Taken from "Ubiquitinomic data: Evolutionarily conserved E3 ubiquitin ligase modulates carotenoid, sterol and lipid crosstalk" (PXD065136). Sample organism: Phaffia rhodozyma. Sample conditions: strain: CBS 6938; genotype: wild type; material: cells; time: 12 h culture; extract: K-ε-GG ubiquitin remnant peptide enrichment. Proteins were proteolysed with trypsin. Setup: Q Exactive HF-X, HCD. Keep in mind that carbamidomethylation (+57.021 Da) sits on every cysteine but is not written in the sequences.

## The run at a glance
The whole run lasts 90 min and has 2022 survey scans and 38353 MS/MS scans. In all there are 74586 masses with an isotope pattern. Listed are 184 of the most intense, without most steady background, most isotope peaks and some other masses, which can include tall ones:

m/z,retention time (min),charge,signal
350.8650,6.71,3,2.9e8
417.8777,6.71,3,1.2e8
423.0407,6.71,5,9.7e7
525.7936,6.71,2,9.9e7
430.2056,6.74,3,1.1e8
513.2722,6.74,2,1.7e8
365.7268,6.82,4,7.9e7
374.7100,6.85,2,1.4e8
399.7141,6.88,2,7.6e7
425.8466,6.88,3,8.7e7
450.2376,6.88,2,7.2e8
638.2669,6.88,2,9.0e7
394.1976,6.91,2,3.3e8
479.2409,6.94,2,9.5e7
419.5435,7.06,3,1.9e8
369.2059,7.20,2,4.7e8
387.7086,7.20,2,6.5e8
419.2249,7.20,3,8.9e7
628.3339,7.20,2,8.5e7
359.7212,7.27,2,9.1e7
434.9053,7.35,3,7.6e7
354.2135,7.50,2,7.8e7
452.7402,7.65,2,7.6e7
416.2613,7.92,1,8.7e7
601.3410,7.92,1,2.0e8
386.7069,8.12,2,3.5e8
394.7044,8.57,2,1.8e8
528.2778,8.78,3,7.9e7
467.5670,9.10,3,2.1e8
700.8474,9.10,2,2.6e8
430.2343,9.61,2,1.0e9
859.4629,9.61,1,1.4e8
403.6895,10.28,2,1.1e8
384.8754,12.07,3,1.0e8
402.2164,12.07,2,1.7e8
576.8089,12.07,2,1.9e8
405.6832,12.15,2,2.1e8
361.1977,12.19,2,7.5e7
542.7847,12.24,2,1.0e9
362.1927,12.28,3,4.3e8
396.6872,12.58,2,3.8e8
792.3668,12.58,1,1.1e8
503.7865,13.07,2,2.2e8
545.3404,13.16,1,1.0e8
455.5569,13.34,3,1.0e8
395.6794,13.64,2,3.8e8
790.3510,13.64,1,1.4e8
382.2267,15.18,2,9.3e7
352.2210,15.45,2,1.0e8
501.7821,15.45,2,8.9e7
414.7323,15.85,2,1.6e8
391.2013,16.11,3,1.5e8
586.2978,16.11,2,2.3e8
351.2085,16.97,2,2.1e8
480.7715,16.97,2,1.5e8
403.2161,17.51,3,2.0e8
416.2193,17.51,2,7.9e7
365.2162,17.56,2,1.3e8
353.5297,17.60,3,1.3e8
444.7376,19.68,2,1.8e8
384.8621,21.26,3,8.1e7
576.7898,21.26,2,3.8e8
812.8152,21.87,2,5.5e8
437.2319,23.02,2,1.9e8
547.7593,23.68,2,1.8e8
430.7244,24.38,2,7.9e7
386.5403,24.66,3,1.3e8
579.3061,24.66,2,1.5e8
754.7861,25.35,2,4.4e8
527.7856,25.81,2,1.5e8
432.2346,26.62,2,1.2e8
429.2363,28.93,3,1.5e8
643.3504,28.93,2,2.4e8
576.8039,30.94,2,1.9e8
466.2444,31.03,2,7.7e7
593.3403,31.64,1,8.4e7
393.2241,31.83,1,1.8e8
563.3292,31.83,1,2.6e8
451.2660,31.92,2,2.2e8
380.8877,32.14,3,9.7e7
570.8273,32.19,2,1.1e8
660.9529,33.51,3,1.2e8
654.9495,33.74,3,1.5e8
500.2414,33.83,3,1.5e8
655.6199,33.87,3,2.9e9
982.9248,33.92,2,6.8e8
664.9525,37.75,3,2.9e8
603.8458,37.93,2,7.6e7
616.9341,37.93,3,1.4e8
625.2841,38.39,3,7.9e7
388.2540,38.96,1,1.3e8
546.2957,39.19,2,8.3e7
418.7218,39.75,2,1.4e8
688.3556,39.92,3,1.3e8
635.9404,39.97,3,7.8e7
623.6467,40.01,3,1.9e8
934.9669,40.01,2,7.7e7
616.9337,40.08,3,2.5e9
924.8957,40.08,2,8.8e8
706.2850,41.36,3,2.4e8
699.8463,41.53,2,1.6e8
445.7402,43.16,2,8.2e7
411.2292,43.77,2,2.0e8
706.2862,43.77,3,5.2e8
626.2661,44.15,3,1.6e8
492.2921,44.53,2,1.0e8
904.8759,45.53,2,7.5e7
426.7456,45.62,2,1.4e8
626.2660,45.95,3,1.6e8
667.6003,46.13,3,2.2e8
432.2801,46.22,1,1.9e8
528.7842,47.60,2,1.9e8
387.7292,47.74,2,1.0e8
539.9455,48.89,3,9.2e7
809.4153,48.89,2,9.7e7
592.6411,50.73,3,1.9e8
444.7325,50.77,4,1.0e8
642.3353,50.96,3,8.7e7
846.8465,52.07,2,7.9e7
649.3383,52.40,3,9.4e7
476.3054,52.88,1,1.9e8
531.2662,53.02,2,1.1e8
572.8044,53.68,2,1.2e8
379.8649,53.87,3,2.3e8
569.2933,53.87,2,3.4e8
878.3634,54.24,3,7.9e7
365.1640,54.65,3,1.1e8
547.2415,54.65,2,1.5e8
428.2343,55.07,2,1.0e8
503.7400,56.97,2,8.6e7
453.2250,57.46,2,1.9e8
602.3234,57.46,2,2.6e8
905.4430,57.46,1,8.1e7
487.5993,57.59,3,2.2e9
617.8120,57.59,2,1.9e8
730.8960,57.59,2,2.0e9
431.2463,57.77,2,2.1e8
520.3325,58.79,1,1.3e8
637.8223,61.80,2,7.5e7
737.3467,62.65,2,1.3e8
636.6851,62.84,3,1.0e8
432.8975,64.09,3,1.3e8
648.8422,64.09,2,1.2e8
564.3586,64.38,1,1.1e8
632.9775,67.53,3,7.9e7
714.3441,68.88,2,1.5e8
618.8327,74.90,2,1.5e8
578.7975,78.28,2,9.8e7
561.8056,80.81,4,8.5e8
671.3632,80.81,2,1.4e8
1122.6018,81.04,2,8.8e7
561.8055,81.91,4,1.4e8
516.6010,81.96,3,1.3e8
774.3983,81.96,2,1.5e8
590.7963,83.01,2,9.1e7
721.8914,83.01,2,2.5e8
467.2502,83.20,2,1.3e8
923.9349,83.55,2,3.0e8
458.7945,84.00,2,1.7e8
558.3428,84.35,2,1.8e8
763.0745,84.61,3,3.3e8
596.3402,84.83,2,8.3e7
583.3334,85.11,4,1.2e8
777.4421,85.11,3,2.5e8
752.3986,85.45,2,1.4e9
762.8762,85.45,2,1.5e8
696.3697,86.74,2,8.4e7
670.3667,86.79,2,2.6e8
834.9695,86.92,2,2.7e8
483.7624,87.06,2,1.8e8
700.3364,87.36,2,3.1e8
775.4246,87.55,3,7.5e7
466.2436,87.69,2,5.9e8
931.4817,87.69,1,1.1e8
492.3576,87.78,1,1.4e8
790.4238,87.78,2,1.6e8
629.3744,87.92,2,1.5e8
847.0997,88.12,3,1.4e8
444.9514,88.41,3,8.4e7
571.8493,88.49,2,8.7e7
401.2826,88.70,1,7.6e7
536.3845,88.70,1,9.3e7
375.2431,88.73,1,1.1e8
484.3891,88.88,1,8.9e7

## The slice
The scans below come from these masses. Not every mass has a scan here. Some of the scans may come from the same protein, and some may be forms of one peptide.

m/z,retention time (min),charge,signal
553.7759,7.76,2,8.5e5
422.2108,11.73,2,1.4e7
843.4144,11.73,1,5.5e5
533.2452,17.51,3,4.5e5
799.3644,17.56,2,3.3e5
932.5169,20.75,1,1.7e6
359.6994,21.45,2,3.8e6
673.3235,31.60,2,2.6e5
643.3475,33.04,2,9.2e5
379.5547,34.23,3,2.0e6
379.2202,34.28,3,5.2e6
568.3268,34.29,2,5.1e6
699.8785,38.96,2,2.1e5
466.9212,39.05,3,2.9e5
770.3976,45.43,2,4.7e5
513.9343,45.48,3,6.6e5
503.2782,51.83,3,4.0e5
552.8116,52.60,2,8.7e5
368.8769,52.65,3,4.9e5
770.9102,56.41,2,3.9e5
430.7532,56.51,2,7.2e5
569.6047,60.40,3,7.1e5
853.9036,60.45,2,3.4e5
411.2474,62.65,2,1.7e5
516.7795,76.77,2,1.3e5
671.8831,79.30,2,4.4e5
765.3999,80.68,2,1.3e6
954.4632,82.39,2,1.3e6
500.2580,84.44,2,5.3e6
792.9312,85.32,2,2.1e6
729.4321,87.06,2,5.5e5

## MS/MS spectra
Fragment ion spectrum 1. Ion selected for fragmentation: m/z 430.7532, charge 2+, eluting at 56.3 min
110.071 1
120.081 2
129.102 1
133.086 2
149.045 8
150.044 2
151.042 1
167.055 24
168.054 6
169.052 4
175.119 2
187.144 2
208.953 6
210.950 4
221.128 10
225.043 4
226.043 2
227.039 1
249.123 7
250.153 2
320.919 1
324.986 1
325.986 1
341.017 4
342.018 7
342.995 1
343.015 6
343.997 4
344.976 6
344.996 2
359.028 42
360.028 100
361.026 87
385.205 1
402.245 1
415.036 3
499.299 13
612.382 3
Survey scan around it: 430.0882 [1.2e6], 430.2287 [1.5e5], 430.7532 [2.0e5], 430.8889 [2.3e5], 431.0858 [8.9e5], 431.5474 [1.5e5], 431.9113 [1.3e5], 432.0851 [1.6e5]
Peptide call: TFLPGVAR (90%)
Ions assigned: [(120.081, "imm F"), (175.119, "y1"), (221.128, "a2"), (249.123, "b2"), (250.153, "y5^2+"), (402.245, "y4"), (499.299, "y5"), (612.382, "y6")]

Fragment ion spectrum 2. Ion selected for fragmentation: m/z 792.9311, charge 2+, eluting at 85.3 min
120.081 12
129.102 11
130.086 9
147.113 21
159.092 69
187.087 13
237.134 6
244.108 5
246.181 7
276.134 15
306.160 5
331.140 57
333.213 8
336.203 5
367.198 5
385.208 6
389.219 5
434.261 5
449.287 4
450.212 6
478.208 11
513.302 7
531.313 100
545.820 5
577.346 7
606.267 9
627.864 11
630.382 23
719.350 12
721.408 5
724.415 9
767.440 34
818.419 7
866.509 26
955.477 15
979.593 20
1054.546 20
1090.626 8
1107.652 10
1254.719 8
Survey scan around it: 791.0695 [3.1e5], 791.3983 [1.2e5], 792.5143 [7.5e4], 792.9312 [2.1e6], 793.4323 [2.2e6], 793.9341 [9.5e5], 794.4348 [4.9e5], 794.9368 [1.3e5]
Peptide call: SGWFQLVHVPTSVK (99%)
Ions assigned: [(120.081, "imm F"), (129.102, "y1-H2O"), (130.086, "y1-NH3"), (147.113, "y1"), (159.092, "imm W"), (237.134, "int(VH)"), (244.108, "int(GW)"), (246.181, "y2"), (276.134, "int(FQ)"), (331.140, "b3"), (333.213, "y3"), (336.203, "int(VHV)"), (385.208, "int(VPTS)"), (389.219, "int(FQL)"), (434.261, "y4"), (449.287, "int(LVHV)"), (450.212, "a4"), (478.208, "b4"), (513.302, "y5-H2O"), (531.313, "y5"), (545.820, "y10-NH3^2+"), (606.267, "b5"), (627.864, "y11^2+"), (630.382, "y6"), (719.350, "b6"), (767.440, "y7"), (818.419, "b7"), (866.509, "y8"), (955.477, "b8"), (979.593, "y9"), (1054.546, "b9"), (1090.626, "y10-NH3"), (1107.652, "y10"), (1254.719, "y11")]

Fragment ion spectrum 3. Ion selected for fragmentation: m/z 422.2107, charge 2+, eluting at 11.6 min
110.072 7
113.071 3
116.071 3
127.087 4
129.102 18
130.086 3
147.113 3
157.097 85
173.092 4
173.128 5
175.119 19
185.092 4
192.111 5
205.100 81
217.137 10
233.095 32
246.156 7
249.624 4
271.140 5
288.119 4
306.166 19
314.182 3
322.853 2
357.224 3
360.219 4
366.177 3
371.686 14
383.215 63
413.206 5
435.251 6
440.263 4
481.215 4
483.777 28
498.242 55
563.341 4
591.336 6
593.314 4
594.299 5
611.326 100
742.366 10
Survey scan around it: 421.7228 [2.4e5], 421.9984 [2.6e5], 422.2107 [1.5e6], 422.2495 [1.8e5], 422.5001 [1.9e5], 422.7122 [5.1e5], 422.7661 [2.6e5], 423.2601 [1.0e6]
Peptide call: TMIDHAR (99%)
Ions assigned: [(110.072, "imm H"), (175.119, "y1"), (205.100, "a2"), (233.095, "b2"), (246.156, "y2"), (249.624, "y4^2+"), (306.166, "y5^2+"), (366.177, "int(IDH)"), (371.686, "y6^2+"), (383.215, "y3"), (413.206, "precursor-H2O^2+"), (481.215, "y4-NH3"), (498.242, "y4"), (593.314, "y5-H2O"), (594.299, "y5-NH3"), (611.326, "y5"), (742.366, "y6")]

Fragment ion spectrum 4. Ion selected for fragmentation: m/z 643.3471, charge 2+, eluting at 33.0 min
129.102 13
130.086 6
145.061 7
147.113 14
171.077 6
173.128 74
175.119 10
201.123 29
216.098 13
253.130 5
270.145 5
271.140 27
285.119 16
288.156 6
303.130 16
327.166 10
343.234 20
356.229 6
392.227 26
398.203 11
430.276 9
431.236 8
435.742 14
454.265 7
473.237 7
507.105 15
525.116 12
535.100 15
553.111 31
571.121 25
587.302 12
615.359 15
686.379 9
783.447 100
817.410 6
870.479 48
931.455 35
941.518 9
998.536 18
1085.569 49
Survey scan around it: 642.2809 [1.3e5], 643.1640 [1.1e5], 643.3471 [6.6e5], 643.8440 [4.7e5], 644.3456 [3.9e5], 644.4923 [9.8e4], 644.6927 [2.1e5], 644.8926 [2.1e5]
Peptide call: SISGASPAGQGVVR (99%)
Ions assigned: [(145.061, "int(SG)"), (173.128, "a2"), (175.119, "y1"), (201.123, "b2"), (216.098, "int(SGA)"), (270.145, "b3-H2O"), (288.156, "b3"), (303.130, "int(SGAS)"), (327.166, "b4-H2O"), (356.229, "y3-NH3"), (392.227, "y8^2+"), (398.203, "b5-H2O"), (430.276, "y4"), (435.742, "y9^2+"), (615.359, "y6"), (783.447, "y8"), (870.479, "y9"), (941.518, "y10"), (998.536, "y11"), (1085.569, "y12")]

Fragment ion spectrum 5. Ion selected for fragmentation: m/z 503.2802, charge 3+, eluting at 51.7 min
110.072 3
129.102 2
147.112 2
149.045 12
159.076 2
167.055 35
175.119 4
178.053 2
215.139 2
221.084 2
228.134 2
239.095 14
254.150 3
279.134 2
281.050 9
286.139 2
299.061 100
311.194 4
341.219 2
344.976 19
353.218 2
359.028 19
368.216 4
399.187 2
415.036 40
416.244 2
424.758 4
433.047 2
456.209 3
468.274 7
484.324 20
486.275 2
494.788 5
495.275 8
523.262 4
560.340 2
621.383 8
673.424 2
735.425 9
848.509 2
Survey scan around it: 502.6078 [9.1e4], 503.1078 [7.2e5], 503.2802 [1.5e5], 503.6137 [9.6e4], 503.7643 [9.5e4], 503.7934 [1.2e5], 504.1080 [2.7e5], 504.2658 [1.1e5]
Peptide call: LNEHNVQLAQLTK (90%)
Ions assigned: [(110.072, "imm H"), (129.102, "y1-H2O"), (147.112, "y1"), (228.134, "b2"), (560.340, "y5"), (673.424, "y6")]

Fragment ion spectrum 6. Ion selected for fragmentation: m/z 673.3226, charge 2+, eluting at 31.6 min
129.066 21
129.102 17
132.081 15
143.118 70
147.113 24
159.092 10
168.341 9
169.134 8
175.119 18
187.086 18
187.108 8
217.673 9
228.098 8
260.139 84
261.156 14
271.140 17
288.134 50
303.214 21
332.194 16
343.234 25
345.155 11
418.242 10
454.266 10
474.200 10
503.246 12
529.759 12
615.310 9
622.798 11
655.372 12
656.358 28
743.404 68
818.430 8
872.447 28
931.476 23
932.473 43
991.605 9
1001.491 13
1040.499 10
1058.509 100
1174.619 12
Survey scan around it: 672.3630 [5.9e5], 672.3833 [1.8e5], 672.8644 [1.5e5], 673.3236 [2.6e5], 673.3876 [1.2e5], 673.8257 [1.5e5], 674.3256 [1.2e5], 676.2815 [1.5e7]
Peptide call: TWGEEPVEDRK (99%)
Ions assigned: [(129.102, "y1-H2O"), (147.113, "y1"), (159.092, "imm W"), (260.139, "a2"), (288.134, "b2"), (303.214, "y2"), (345.155, "b3"), (418.242, "y3"), (474.200, "b4"), (529.759, "y9^2+"), (622.798, "y10^2+"), (743.404, "y6"), (872.447, "y7"), (1001.491, "y8"), (1040.499, "y9-H2O"), (1058.509, "y9")]

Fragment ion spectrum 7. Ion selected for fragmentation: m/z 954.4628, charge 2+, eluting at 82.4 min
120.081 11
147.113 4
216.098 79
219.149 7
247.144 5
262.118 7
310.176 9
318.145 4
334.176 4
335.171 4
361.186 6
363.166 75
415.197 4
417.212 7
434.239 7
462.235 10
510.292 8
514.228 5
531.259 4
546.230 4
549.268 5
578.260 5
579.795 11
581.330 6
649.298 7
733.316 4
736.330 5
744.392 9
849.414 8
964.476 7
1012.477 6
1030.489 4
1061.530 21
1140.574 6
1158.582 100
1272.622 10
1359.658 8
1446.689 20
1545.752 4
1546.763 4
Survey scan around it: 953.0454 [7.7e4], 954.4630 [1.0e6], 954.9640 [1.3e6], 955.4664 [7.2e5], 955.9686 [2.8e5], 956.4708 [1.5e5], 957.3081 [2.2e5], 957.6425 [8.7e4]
Peptide call: TNFVSSNPPGYYASLYK (99%)
Ions assigned: [(120.081, "imm F"), (147.113, "y1"), (216.098, "b2"), (219.149, "int(FV-CO)"), (247.144, "int(FV)"), (262.118, "int(NF)"), (310.176, "y2"), (318.145, "int(PGY)"), (334.176, "int(FVS)"), (335.171, "a3"), (361.186, "int(NFV)"), (363.166, "b3"), (415.197, "int(PPGY)"), (434.239, "a4"), (462.235, "b4"), (510.292, "y4"), (549.268, "b5"), (578.260, "int(PPGYY)"), (579.795, "y10^2+"), (581.330, "y5"), (649.298, "int(PPGYYA)"), (733.316, "b7-NH3"), (744.392, "y6"), (964.476, "y8"), (1061.530, "y9"), (1140.574, "y10-H2O"), (1158.582, "y10"), (1272.622, "y11"), (1359.658, "y12"), (1446.689, "y13"), (1545.752, "y14"), (1546.763, "y14 13C")]

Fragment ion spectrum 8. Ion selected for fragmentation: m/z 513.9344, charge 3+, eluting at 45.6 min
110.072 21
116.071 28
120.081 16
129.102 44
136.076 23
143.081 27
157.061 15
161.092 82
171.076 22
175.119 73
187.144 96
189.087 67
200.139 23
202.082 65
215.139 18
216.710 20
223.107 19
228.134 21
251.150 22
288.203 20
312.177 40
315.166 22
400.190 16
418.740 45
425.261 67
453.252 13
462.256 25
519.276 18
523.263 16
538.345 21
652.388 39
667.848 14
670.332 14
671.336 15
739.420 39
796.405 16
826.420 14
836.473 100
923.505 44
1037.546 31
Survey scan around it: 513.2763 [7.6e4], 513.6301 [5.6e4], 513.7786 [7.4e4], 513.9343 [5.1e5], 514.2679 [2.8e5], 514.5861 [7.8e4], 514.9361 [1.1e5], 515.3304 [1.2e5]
Peptide call: TSSNLNSPSNILHR (99%)
Ions assigned: [(110.072, "imm H"), (161.092, "a2"), (171.076, "b2-H2O"), (175.119, "y1"), (189.087, "b2"), (200.139, "int(NL-CO)"), (202.082, "int(SN)"), (228.134, "int(NL)"), (251.150, "int(LH)"), (312.177, "y2"), (315.166, "int(SNL)"), (418.740, "y7^2+"), (425.261, "y3"), (453.252, "y8-H2O^2+"), (462.256, "y8^2+"), (519.276, "y9^2+"), (538.345, "y4"), (652.388, "y5"), (667.848, "y12-NH3^2+"), (739.420, "y6"), (836.473, "y7"), (923.505, "y8"), (1037.546, "y9")]

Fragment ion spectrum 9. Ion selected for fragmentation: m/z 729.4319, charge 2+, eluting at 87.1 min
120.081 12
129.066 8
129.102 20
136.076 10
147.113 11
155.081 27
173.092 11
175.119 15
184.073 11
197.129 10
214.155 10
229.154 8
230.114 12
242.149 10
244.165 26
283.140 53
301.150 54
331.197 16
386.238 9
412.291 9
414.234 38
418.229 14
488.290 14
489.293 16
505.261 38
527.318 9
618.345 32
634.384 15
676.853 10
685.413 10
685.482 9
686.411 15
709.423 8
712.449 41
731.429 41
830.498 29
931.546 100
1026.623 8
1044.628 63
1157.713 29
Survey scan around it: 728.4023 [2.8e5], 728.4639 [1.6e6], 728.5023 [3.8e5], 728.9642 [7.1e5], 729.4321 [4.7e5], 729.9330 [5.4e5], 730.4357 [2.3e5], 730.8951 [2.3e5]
Peptide call: ATQLLTVLISSSPK (99%)
Ions assigned: [(129.102, "y1-H2O"), (147.113, "y1"), (155.081, "b2-H2O"), (173.092, "b2"), (214.155, "int(QL-CO)"), (230.114, "int(TQ)"), (242.149, "int(QL)"), (244.165, "y2"), (283.140, "b3-H2O"), (301.150, "b3"), (331.197, "y3"), (386.238, "a4"), (414.234, "b4"), (418.229, "y4"), (505.261, "y5"), (527.318, "b5"), (618.345, "y6"), (634.384, "y12-H2O^2+"), (709.423, "b7-H2O"), (731.429, "y7"), (830.498, "y8"), (931.546, "y9"), (1026.623, "y10-H2O"), (1044.628, "y10"), (1157.713, "y11")]

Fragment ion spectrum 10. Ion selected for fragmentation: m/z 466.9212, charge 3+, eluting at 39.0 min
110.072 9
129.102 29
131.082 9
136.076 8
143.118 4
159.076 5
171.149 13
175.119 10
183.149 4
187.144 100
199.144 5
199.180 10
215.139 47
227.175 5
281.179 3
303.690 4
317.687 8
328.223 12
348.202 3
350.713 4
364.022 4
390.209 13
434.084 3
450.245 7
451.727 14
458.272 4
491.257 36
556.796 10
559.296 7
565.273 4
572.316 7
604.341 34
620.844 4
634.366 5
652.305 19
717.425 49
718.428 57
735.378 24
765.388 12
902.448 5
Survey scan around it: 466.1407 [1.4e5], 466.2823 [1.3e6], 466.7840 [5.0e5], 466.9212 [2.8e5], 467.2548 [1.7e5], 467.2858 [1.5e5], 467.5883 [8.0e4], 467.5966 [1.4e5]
Peptide call: SAKPIHLSDFQR (99%)
Ions assigned: [(110.072, "imm H"), (131.082, "a2"), (159.076, "b2"), (175.119, "y1"), (317.687, "b6^2+"), (450.245, "y3"), (451.727, "y7^2+"), (556.796, "y9^2+"), (565.273, "y4"), (620.844, "y10^2+"), (634.366, "b6"), (652.305, "y5"), (765.388, "y6"), (902.448, "y7")]
Likely co-fragmented peptide: TIILTGASR/2 at m/z 466.28, with b2 215.139, b3 328.223, y4 390.209, y5 491.257, y6 604.341, y7 717.425

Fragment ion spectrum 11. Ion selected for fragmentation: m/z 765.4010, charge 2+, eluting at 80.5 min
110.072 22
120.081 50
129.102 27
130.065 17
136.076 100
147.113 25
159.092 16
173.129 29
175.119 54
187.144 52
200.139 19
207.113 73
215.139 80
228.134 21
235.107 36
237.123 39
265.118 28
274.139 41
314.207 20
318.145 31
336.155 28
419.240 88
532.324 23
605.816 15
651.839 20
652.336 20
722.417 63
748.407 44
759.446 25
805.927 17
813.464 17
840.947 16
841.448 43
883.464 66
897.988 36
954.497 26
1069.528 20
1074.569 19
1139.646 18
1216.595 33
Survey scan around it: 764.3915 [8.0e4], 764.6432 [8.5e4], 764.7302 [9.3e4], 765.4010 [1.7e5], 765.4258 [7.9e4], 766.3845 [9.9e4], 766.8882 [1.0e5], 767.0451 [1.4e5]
Peptide call: TLVFDAPDTNPIAR (90%)
Ions assigned: [(120.081, "imm F"), (175.119, "y1"), (187.144, "a2"), (215.139, "b2"), (314.207, "b3"), (883.464, "y8"), (954.497, "y9"), (1069.528, "y10"), (1216.595, "y11")]

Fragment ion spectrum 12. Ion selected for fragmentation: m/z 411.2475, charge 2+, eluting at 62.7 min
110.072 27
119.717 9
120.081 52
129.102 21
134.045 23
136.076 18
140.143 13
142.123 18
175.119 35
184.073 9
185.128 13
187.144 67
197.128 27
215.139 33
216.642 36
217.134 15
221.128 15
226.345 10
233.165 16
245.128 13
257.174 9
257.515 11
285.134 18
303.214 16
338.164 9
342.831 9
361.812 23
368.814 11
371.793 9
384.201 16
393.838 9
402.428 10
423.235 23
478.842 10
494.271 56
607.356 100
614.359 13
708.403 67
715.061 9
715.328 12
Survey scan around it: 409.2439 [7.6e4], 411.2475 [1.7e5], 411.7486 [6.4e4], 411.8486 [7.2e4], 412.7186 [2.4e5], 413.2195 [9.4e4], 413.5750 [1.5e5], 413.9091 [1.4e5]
Peptide call: ITLATFR (99%)
Ions assigned: [(120.081, "imm F"), (175.119, "y1"), (185.128, "int(LA)"), (187.144, "a2"), (197.128, "b2-H2O"), (215.139, "b2"), (423.235, "y3"), (494.271, "y4"), (607.356, "y5"), (708.403, "y6")]

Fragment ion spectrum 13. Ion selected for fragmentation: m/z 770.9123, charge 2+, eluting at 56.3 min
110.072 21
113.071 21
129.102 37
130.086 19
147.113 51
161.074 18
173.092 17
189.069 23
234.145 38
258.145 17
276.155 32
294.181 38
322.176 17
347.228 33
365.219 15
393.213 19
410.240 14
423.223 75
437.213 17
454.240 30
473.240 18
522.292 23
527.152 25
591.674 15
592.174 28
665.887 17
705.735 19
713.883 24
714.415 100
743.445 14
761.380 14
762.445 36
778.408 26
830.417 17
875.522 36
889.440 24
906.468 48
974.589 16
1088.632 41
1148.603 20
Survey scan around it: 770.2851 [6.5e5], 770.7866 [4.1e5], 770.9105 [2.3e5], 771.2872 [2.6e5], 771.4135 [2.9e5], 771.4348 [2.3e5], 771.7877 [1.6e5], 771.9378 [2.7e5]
Peptide call: [-17.0265]-QPLAK[+114.0429]QQQVFEK (99%)
Ions assigned: [(129.102, "y1-H2O"), (130.086, "y1-NH3"), (147.113, "y1"), (258.145, "y2-H2O"), (276.155, "y2"), (294.181, "a3"), (322.176, "b3"), (365.219, "a4"), (393.213, "b4"), (423.223, "y3"), (522.292, "y4"), (761.380, "y6-NH3"), (778.408, "y6"), (889.440, "y7-NH3"), (906.468, "y7"), (1148.603, "y8")]

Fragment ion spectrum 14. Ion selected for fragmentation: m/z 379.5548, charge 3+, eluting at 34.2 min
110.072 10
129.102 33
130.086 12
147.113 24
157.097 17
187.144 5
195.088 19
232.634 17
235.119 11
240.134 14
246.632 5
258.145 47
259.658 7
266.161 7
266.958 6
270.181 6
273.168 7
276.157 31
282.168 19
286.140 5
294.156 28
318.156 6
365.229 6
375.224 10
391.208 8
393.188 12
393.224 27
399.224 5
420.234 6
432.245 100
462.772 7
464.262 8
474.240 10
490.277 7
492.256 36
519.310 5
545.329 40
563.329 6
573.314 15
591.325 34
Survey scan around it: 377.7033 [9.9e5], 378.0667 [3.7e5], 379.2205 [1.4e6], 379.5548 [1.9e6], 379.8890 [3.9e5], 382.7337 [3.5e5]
Peptide call: TPHGVVLGVEK at M+1 (99%)
Ions assigned: [(110.072, "imm H"), (129.102, "y1-H2O"), (130.086, "y1-NH3"), (147.113, "y1"), (157.097, "int(GV)"), (195.088, "int(HG)"), (235.119, "int(PH)"), (246.632, "b5^2+"), (258.145, "y2-H2O"), (270.181, "int(VLG)"), (273.168, "y5^2+"), (276.157, "y2"), (286.140, "int(GVE)"), (294.156, "int(HGV)"), (318.156, "b3-H2O"), (375.224, "y3"), (391.208, "int(PHGV)"), (393.188, "b4"), (393.224, "int(HGVV)"), (399.224, "int(LGVE)"), (432.245, "y4"), (464.262, "a5"), (490.277, "int(PHGVV)"), (492.256, "b5"), (545.329, "y5"), (563.329, "a6"), (573.314, "b6-H2O"), (591.325, "b6")]

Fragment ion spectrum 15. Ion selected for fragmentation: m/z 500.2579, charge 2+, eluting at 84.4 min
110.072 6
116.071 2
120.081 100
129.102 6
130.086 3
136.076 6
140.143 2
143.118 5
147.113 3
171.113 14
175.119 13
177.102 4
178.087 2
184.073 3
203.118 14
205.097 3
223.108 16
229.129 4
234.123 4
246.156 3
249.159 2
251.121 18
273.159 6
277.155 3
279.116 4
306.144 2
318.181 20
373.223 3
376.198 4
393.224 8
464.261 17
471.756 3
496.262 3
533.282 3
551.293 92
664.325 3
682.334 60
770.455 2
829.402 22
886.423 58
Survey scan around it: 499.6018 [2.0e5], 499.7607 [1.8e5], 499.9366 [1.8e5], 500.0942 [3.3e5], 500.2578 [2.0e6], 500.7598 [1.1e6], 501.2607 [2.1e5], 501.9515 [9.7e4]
Peptide call: LGFMSAFAR (99%)
Ions assigned: [(120.081, "imm F"), (143.118, "a2"), (171.113, "b2"), (175.119, "y1"), (177.102, "int(GF-CO)"), (205.097, "int(GF)"), (229.129, "y2-NH3"), (246.156, "y2"), (251.121, "int(FM-CO)"), (279.116, "int(FM)"), (306.144, "int(SAF)"), (318.181, "b3"), (376.198, "y3-NH3"), (393.224, "y3"), (464.261, "y4"), (533.282, "y5-H2O"), (551.293, "y5"), (664.325, "y6-H2O"), (682.334, "y6"), (829.402, "y7"), (886.423, "y8")]

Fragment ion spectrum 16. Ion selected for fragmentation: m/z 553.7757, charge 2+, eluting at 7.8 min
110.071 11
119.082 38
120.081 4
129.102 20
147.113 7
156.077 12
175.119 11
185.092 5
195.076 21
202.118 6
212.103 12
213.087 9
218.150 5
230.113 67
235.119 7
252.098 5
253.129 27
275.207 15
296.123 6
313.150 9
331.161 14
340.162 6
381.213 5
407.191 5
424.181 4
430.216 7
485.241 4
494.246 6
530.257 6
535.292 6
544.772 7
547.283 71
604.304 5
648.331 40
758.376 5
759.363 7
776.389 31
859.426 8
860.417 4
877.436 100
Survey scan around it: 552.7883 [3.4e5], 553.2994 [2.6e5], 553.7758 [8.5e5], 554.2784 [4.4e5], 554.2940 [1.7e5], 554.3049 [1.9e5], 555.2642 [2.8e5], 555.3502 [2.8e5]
Peptide call: TQTQTPSSTR (99%)
Ions assigned: [(175.119, "y1"), (185.092, "int(PS)"), (202.118, "a2"), (212.103, "b2-H2O"), (213.087, "b2-NH3"), (230.113, "b2"), (313.150, "b3-H2O"), (331.161, "b3"), (430.216, "y8-H2O^2+"), (494.246, "y9-H2O^2+"), (530.257, "y5-NH3"), (544.772, "precursor-H2O^2+"), (547.283, "y5"), (648.331, "y6"), (758.376, "y7-H2O"), (759.363, "y7-NH3"), (776.389, "y7"), (859.426, "y8-H2O"), (860.417, "y8-NH3"), (877.436, "y8")]

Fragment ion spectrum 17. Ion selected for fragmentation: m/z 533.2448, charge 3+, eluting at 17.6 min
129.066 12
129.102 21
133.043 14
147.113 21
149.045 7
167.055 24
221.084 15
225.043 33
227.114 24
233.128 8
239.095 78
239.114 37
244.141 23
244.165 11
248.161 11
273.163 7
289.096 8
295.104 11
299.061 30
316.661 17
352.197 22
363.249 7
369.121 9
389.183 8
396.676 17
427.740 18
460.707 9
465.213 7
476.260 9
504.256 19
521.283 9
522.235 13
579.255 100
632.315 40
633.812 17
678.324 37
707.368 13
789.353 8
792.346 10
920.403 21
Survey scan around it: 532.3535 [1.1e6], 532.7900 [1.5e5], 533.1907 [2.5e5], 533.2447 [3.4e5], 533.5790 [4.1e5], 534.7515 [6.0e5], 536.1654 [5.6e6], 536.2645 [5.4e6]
Peptide call: SRPYQCQVGGGCTK (99%)
Ions assigned: [(129.102, "y1-H2O"), (133.043, "imm C(cam)"), (147.113, "y1"), (227.114, "b2-NH3"), (244.141, "b2"), (248.161, "y2"), (289.096, "int(QC)"), (316.661, "b5^2+"), (389.183, "int(PYQ)"), (396.676, "b6^2+"), (460.707, "b7^2+"), (465.213, "y4"), (476.260, "a4"), (504.256, "b4"), (522.235, "y5"), (579.255, "y6"), (632.315, "b5"), (678.324, "y7"), (789.353, "y8-NH3"), (792.346, "b6"), (920.403, "b7")]

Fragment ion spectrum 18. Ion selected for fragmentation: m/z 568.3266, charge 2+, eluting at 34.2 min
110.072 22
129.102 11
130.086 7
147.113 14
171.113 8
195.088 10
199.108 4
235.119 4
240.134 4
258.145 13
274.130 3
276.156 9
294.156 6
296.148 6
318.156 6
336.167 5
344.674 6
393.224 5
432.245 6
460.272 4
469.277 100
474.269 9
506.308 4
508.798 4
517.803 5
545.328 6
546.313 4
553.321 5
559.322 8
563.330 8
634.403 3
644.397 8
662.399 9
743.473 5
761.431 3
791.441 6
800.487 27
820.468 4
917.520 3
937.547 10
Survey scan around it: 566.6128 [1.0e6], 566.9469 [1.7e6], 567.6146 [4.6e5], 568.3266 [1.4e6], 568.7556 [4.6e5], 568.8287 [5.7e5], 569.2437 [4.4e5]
Peptide call: TPHGVVLGVEK (99%)
Ions assigned: [(110.072, "imm H"), (129.102, "y1-H2O"), (130.086, "y1-NH3"), (147.113, "y1"), (171.113, "a2"), (195.088, "int(HG)"), (199.108, "b2"), (235.119, "int(PH)"), (258.145, "y2-H2O"), (276.156, "y2"), (294.156, "int(HGV)"), (318.156, "b3-H2O"), (336.167, "b3"), (393.224, "int(HGVV)"), (432.245, "y4"), (460.272, "y9-H2O^2+"), (469.277, "y9^2+"), (508.798, "y10-H2O^2+"), (517.803, "y10^2+"), (545.328, "y5"), (559.322, "precursor-H2O^2+"), (644.397, "y6"), (743.473, "y7"), (761.431, "b8"), (800.487, "y8"), (937.547, "y9")]

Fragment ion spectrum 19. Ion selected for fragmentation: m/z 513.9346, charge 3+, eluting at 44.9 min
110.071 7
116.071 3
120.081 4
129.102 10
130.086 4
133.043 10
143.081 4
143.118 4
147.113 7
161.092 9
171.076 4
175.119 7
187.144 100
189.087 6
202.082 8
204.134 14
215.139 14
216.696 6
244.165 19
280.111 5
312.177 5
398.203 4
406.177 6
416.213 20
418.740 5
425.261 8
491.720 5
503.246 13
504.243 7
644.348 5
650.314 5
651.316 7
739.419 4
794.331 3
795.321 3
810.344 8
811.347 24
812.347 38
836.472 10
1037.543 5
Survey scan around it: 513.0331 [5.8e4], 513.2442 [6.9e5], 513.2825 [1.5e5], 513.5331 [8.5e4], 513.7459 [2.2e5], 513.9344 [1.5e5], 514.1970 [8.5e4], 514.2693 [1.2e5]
The same precursor as scan 8. Shared peaks include scan 8's b2, y1, y2, y3, y6, y7, y7^2+ and y9.
Peptide call: TSSNLNSPSNILHR (99%)
Ions assigned: [(110.071, "imm H"), (161.092, "a2"), (171.076, "b2-H2O"), (175.119, "y1"), (189.087, "b2"), (312.177, "y2"), (418.740, "y7^2+"), (425.261, "y3"), (503.246, "b5"), (739.419, "y6"), (836.472, "y7"), (1037.543, "y9")]

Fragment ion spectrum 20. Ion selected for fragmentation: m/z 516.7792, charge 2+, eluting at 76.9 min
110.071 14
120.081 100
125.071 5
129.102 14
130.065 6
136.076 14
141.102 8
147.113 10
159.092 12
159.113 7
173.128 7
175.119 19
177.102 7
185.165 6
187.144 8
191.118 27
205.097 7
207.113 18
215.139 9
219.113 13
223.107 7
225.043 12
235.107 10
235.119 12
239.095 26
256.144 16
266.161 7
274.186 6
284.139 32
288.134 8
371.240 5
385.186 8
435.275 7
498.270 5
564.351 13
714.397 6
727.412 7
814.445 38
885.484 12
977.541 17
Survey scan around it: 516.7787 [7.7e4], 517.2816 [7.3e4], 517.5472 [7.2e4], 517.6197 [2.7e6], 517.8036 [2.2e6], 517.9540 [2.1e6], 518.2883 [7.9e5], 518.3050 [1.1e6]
Peptide call: FASYYILR (99%)
Ions assigned: [(120.081, "imm F"), (136.076, "imm Y"), (175.119, "y1"), (191.118, "a2"), (219.113, "b2"), (288.134, "b3-H2O"), (564.351, "y4"), (727.412, "y5"), (814.445, "y6"), (885.484, "y7")]

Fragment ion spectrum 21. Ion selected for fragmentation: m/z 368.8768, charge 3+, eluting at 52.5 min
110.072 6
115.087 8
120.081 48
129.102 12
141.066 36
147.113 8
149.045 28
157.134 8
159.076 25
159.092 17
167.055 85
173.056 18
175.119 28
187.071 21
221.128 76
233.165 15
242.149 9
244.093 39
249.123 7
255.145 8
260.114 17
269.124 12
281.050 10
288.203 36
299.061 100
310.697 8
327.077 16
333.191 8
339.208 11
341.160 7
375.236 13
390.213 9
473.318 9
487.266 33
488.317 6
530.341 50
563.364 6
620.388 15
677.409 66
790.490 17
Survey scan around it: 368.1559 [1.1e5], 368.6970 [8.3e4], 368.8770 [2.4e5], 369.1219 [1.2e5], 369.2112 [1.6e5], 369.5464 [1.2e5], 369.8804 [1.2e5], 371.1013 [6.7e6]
Peptide call: ADGALFK[+114.0429]IR (99%)
Ions assigned: [(120.081, "imm F"), (159.076, "a2"), (175.119, "y1"), (187.071, "b2"), (242.149, "int(GAL)"), (244.093, "b3"), (288.203, "y2"), (339.208, "y4^2+"), (530.341, "y3"), (677.409, "y4"), (790.490, "y5")]

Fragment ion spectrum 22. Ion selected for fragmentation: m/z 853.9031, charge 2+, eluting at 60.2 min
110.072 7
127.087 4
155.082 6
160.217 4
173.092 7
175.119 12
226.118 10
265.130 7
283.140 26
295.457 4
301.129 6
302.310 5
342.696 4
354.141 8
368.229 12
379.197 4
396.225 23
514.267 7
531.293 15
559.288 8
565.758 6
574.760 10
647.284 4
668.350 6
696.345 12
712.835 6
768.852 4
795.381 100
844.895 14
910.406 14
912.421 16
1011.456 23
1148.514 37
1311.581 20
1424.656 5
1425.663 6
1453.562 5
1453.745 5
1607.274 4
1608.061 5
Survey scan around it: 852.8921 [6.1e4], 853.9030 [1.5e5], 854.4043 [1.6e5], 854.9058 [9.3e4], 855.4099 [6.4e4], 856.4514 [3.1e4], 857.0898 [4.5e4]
Peptide call: GPQLYHTDPSGTFMR (99%)
Ions assigned: [(110.072, "imm H"), (127.087, "a2"), (155.082, "b2"), (175.119, "y1"), (226.118, "int(PQ)"), (265.130, "b3-H2O"), (283.140, "b3"), (301.129, "int(YH)"), (354.141, "int(HTD)"), (368.229, "a4"), (379.197, "b4-NH3"), (396.225, "b4"), (531.293, "a5"), (559.288, "b5"), (565.758, "y10-H2O^2+"), (574.760, "y10^2+"), (647.284, "y11-H2O^2+"), (668.350, "a6"), (696.345, "b6"), (712.835, "y12^2+"), (795.381, "y7"), (844.895, "precursor-H2O^2+"), (910.406, "y8"), (912.421, "b8"), (1011.456, "y9"), (1148.514, "y10"), (1311.581, "y11"), (1424.656, "y12"), (1425.663, "y12 13C")]

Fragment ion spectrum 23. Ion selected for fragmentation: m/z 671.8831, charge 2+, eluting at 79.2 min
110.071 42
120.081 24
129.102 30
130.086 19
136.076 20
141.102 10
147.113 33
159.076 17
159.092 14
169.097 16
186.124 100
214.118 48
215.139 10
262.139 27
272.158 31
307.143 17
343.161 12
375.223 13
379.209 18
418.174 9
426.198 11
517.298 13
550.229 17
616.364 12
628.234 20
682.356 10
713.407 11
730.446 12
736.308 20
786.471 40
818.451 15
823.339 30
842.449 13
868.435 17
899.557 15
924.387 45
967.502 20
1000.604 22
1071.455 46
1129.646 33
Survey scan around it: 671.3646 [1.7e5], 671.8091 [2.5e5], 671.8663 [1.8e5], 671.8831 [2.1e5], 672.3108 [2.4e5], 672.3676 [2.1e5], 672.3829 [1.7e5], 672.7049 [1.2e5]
Peptide call: NVETLGLVQIEK (99%)
Ions assigned: [(129.102, "y1-H2O"), (130.086, "y1-NH3"), (147.113, "y1"), (186.124, "a2"), (214.118, "b2"), (343.161, "b3"), (426.198, "b4-H2O"), (517.298, "y4"), (616.364, "y5"), (786.471, "y7"), (899.557, "y8"), (1000.604, "y9"), (1129.646, "y10")]
Likely co-fragmented peptide: TGIFTSWDQCK/2 at m/z 671.81, with b2 159.076, b3 272.158, y2 307.143, y4 550.229, y5 736.308, y6 823.339, y7 924.387, y8 1071.455

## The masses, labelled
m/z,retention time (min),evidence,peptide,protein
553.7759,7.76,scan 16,TQTQTPSSTR,Kinesin-like protein (A0A0F7SWX4)
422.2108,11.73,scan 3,TMIDHAR,Proteasome subunit alpha type (A0A0F7SH94)
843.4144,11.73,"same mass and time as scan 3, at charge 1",TMIDHAR,Proteasome subunit alpha type (A0A0F7SH94)
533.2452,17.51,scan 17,SRPYQCQVGGGCTK,Zinc finger protein sfp1 (A0A0F7SEP2)
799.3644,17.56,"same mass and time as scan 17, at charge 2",SRPYQCQVGGGCTK,Zinc finger protein sfp1 (A0A0F7SEP2)
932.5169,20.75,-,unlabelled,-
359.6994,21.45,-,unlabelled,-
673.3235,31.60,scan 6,TWGEEPVEDRK,KRR1-interacting protein involved in 40S ribosome biogenesis (A0A0F7SED8)
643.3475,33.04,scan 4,SISGASPAGQGVVR,V-type proton ATPase subunit H (A0A0F7SGI7)
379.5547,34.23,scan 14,TPHGVVLGVEK at M+1,Proteasome subunit alpha type (A0A0F7SH94)
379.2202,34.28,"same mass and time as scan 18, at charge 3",TPHGVVLGVEK,Proteasome subunit alpha type (A0A0F7SH94)
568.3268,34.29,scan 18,TPHGVVLGVEK,Proteasome subunit alpha type (A0A0F7SH94)
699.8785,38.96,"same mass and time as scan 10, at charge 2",SAKPIHLSDFQR,KRR1-interacting protein involved in 40S ribosome biogenesis (A0A0F7SED8)
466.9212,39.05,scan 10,SAKPIHLSDFQR,KRR1-interacting protein involved in 40S ribosome biogenesis (A0A0F7SED8)
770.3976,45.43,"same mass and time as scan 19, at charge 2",TSSNLNSPSNILHR,Zinc finger protein sfp1 (A0A0F7SEP2)
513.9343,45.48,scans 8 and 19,TSSNLNSPSNILHR,Zinc finger protein sfp1 (A0A0F7SEP2)
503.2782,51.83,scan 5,LNEHNVQLAQLTK,Proteasome subunit alpha type (A0A0F7SH94)
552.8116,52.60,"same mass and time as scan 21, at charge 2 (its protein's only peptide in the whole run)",ADGALFK[+114.0429]IR,Conserved oligomeric Golgi complex subunit 3 (A0A0F7STT3) (rests on one peptide)
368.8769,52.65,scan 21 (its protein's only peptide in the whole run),ADGALFK[+114.0429]IR,Conserved oligomeric Golgi complex subunit 3 (A0A0F7STT3) (rests on one peptide)
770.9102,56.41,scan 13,[-17.0265]-QPLAK[+114.0429]QQQVFEK,V-type proton ATPase subunit H (A0A0F7SGI7)
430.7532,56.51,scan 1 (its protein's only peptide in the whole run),TFLPGVAR,FOG: RCC1 domain (A0A0F7SG01) (rests on one peptide)
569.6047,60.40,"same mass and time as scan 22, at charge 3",GPQLYHTDPSGTFMR,Proteasome subunit alpha type (A0A0F7SH94)
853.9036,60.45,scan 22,GPQLYHTDPSGTFMR,Proteasome subunit alpha type (A0A0F7SH94)
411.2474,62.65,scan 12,ITLATFR,V-type proton ATPase subunit H (A0A0F7SGI7)
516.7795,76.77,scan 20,FASYYILR,Dolichyl-phosphate-mannose--protein mannosyltransferase (A0A0F7SGQ9)
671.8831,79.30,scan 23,NVETLGLVQIEK,dihydrolipoyllysine-residue succinyltransferase (A0A0F7SFI2)
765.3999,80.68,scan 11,TLVFDAPDTNPIAR,Kinesin-like protein (A0A0F7SWX4)
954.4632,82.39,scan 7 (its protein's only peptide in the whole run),TNFVSSNPPGYYASLYK,1-(5-phosphoribosyl)-5-[(5-phosphoribosylamino)methylideneamino] imidazole-4-carboxamide isomerase (A0A0F7SSE6) (rests on one peptide)
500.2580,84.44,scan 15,LGFMSAFAR,dihydrolipoyllysine-residue succinyltransferase (A0A0F7SFI2)
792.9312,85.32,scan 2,SGWFQLVHVPTSVK,Dolichyl-phosphate-mannose--protein mannosyltransferase (A0A0F7SGQ9)
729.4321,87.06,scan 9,ATQLLTVLISSSPK,V-type proton ATPase subunit H (A0A0F7SGI7)

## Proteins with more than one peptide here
- Scans 2 and 20: 2 peptides of Dolichyl-phosphate-mannose--protein mannosyltransferase (A0A0F7SGQ9, Phaffia rhodozyma). These scans cover residues 105-112 and 493-506 of its 786 residues.
- Scans 3, 5, 14, 18 and 22: 4 peptides of Proteasome subunit alpha type (A0A0F7SH94, Phaffia rhodozyma). These scans cover residues 42-52, 87-93, 151-165 and 211-223 of its 242 residues.
- Scans 4, 9, 12 and 13: 4 peptides of V-type proton ATPase subunit H (A0A0F7SGI7, Phaffia rhodozyma). These scans cover residues 49-60, 133-146, 212-225 and 277-283 of its 452 residues.
- Scans 6 and 10: 2 peptides of KRR1-interacting protein involved in 40S ribosome biogenesis (A0A0F7SED8, Phaffia rhodozyma). These scans cover residues 103-114 and 656-666 of its 737 residues.
- Scans 8, 17 and 19: 2 peptides of Zinc finger protein sfp1 (A0A0F7SEP2, Phaffia rhodozyma). These scans cover residues 260-273 and 516-529 of its 662 residues.
- Scans 11 and 16: 2 peptides of Kinesin-like protein (A0A0F7SWX4, Phaffia rhodozyma). These scans cover residues 10-19 and 188-201 of its 1308 residues.
- Scans 15 and 23: 2 peptides of dihydrolipoyllysine-residue succinyltransferase (A0A0F7SFI2, Phaffia rhodozyma). These scans cover residues 260-268 and 318-329 of its 438 residues.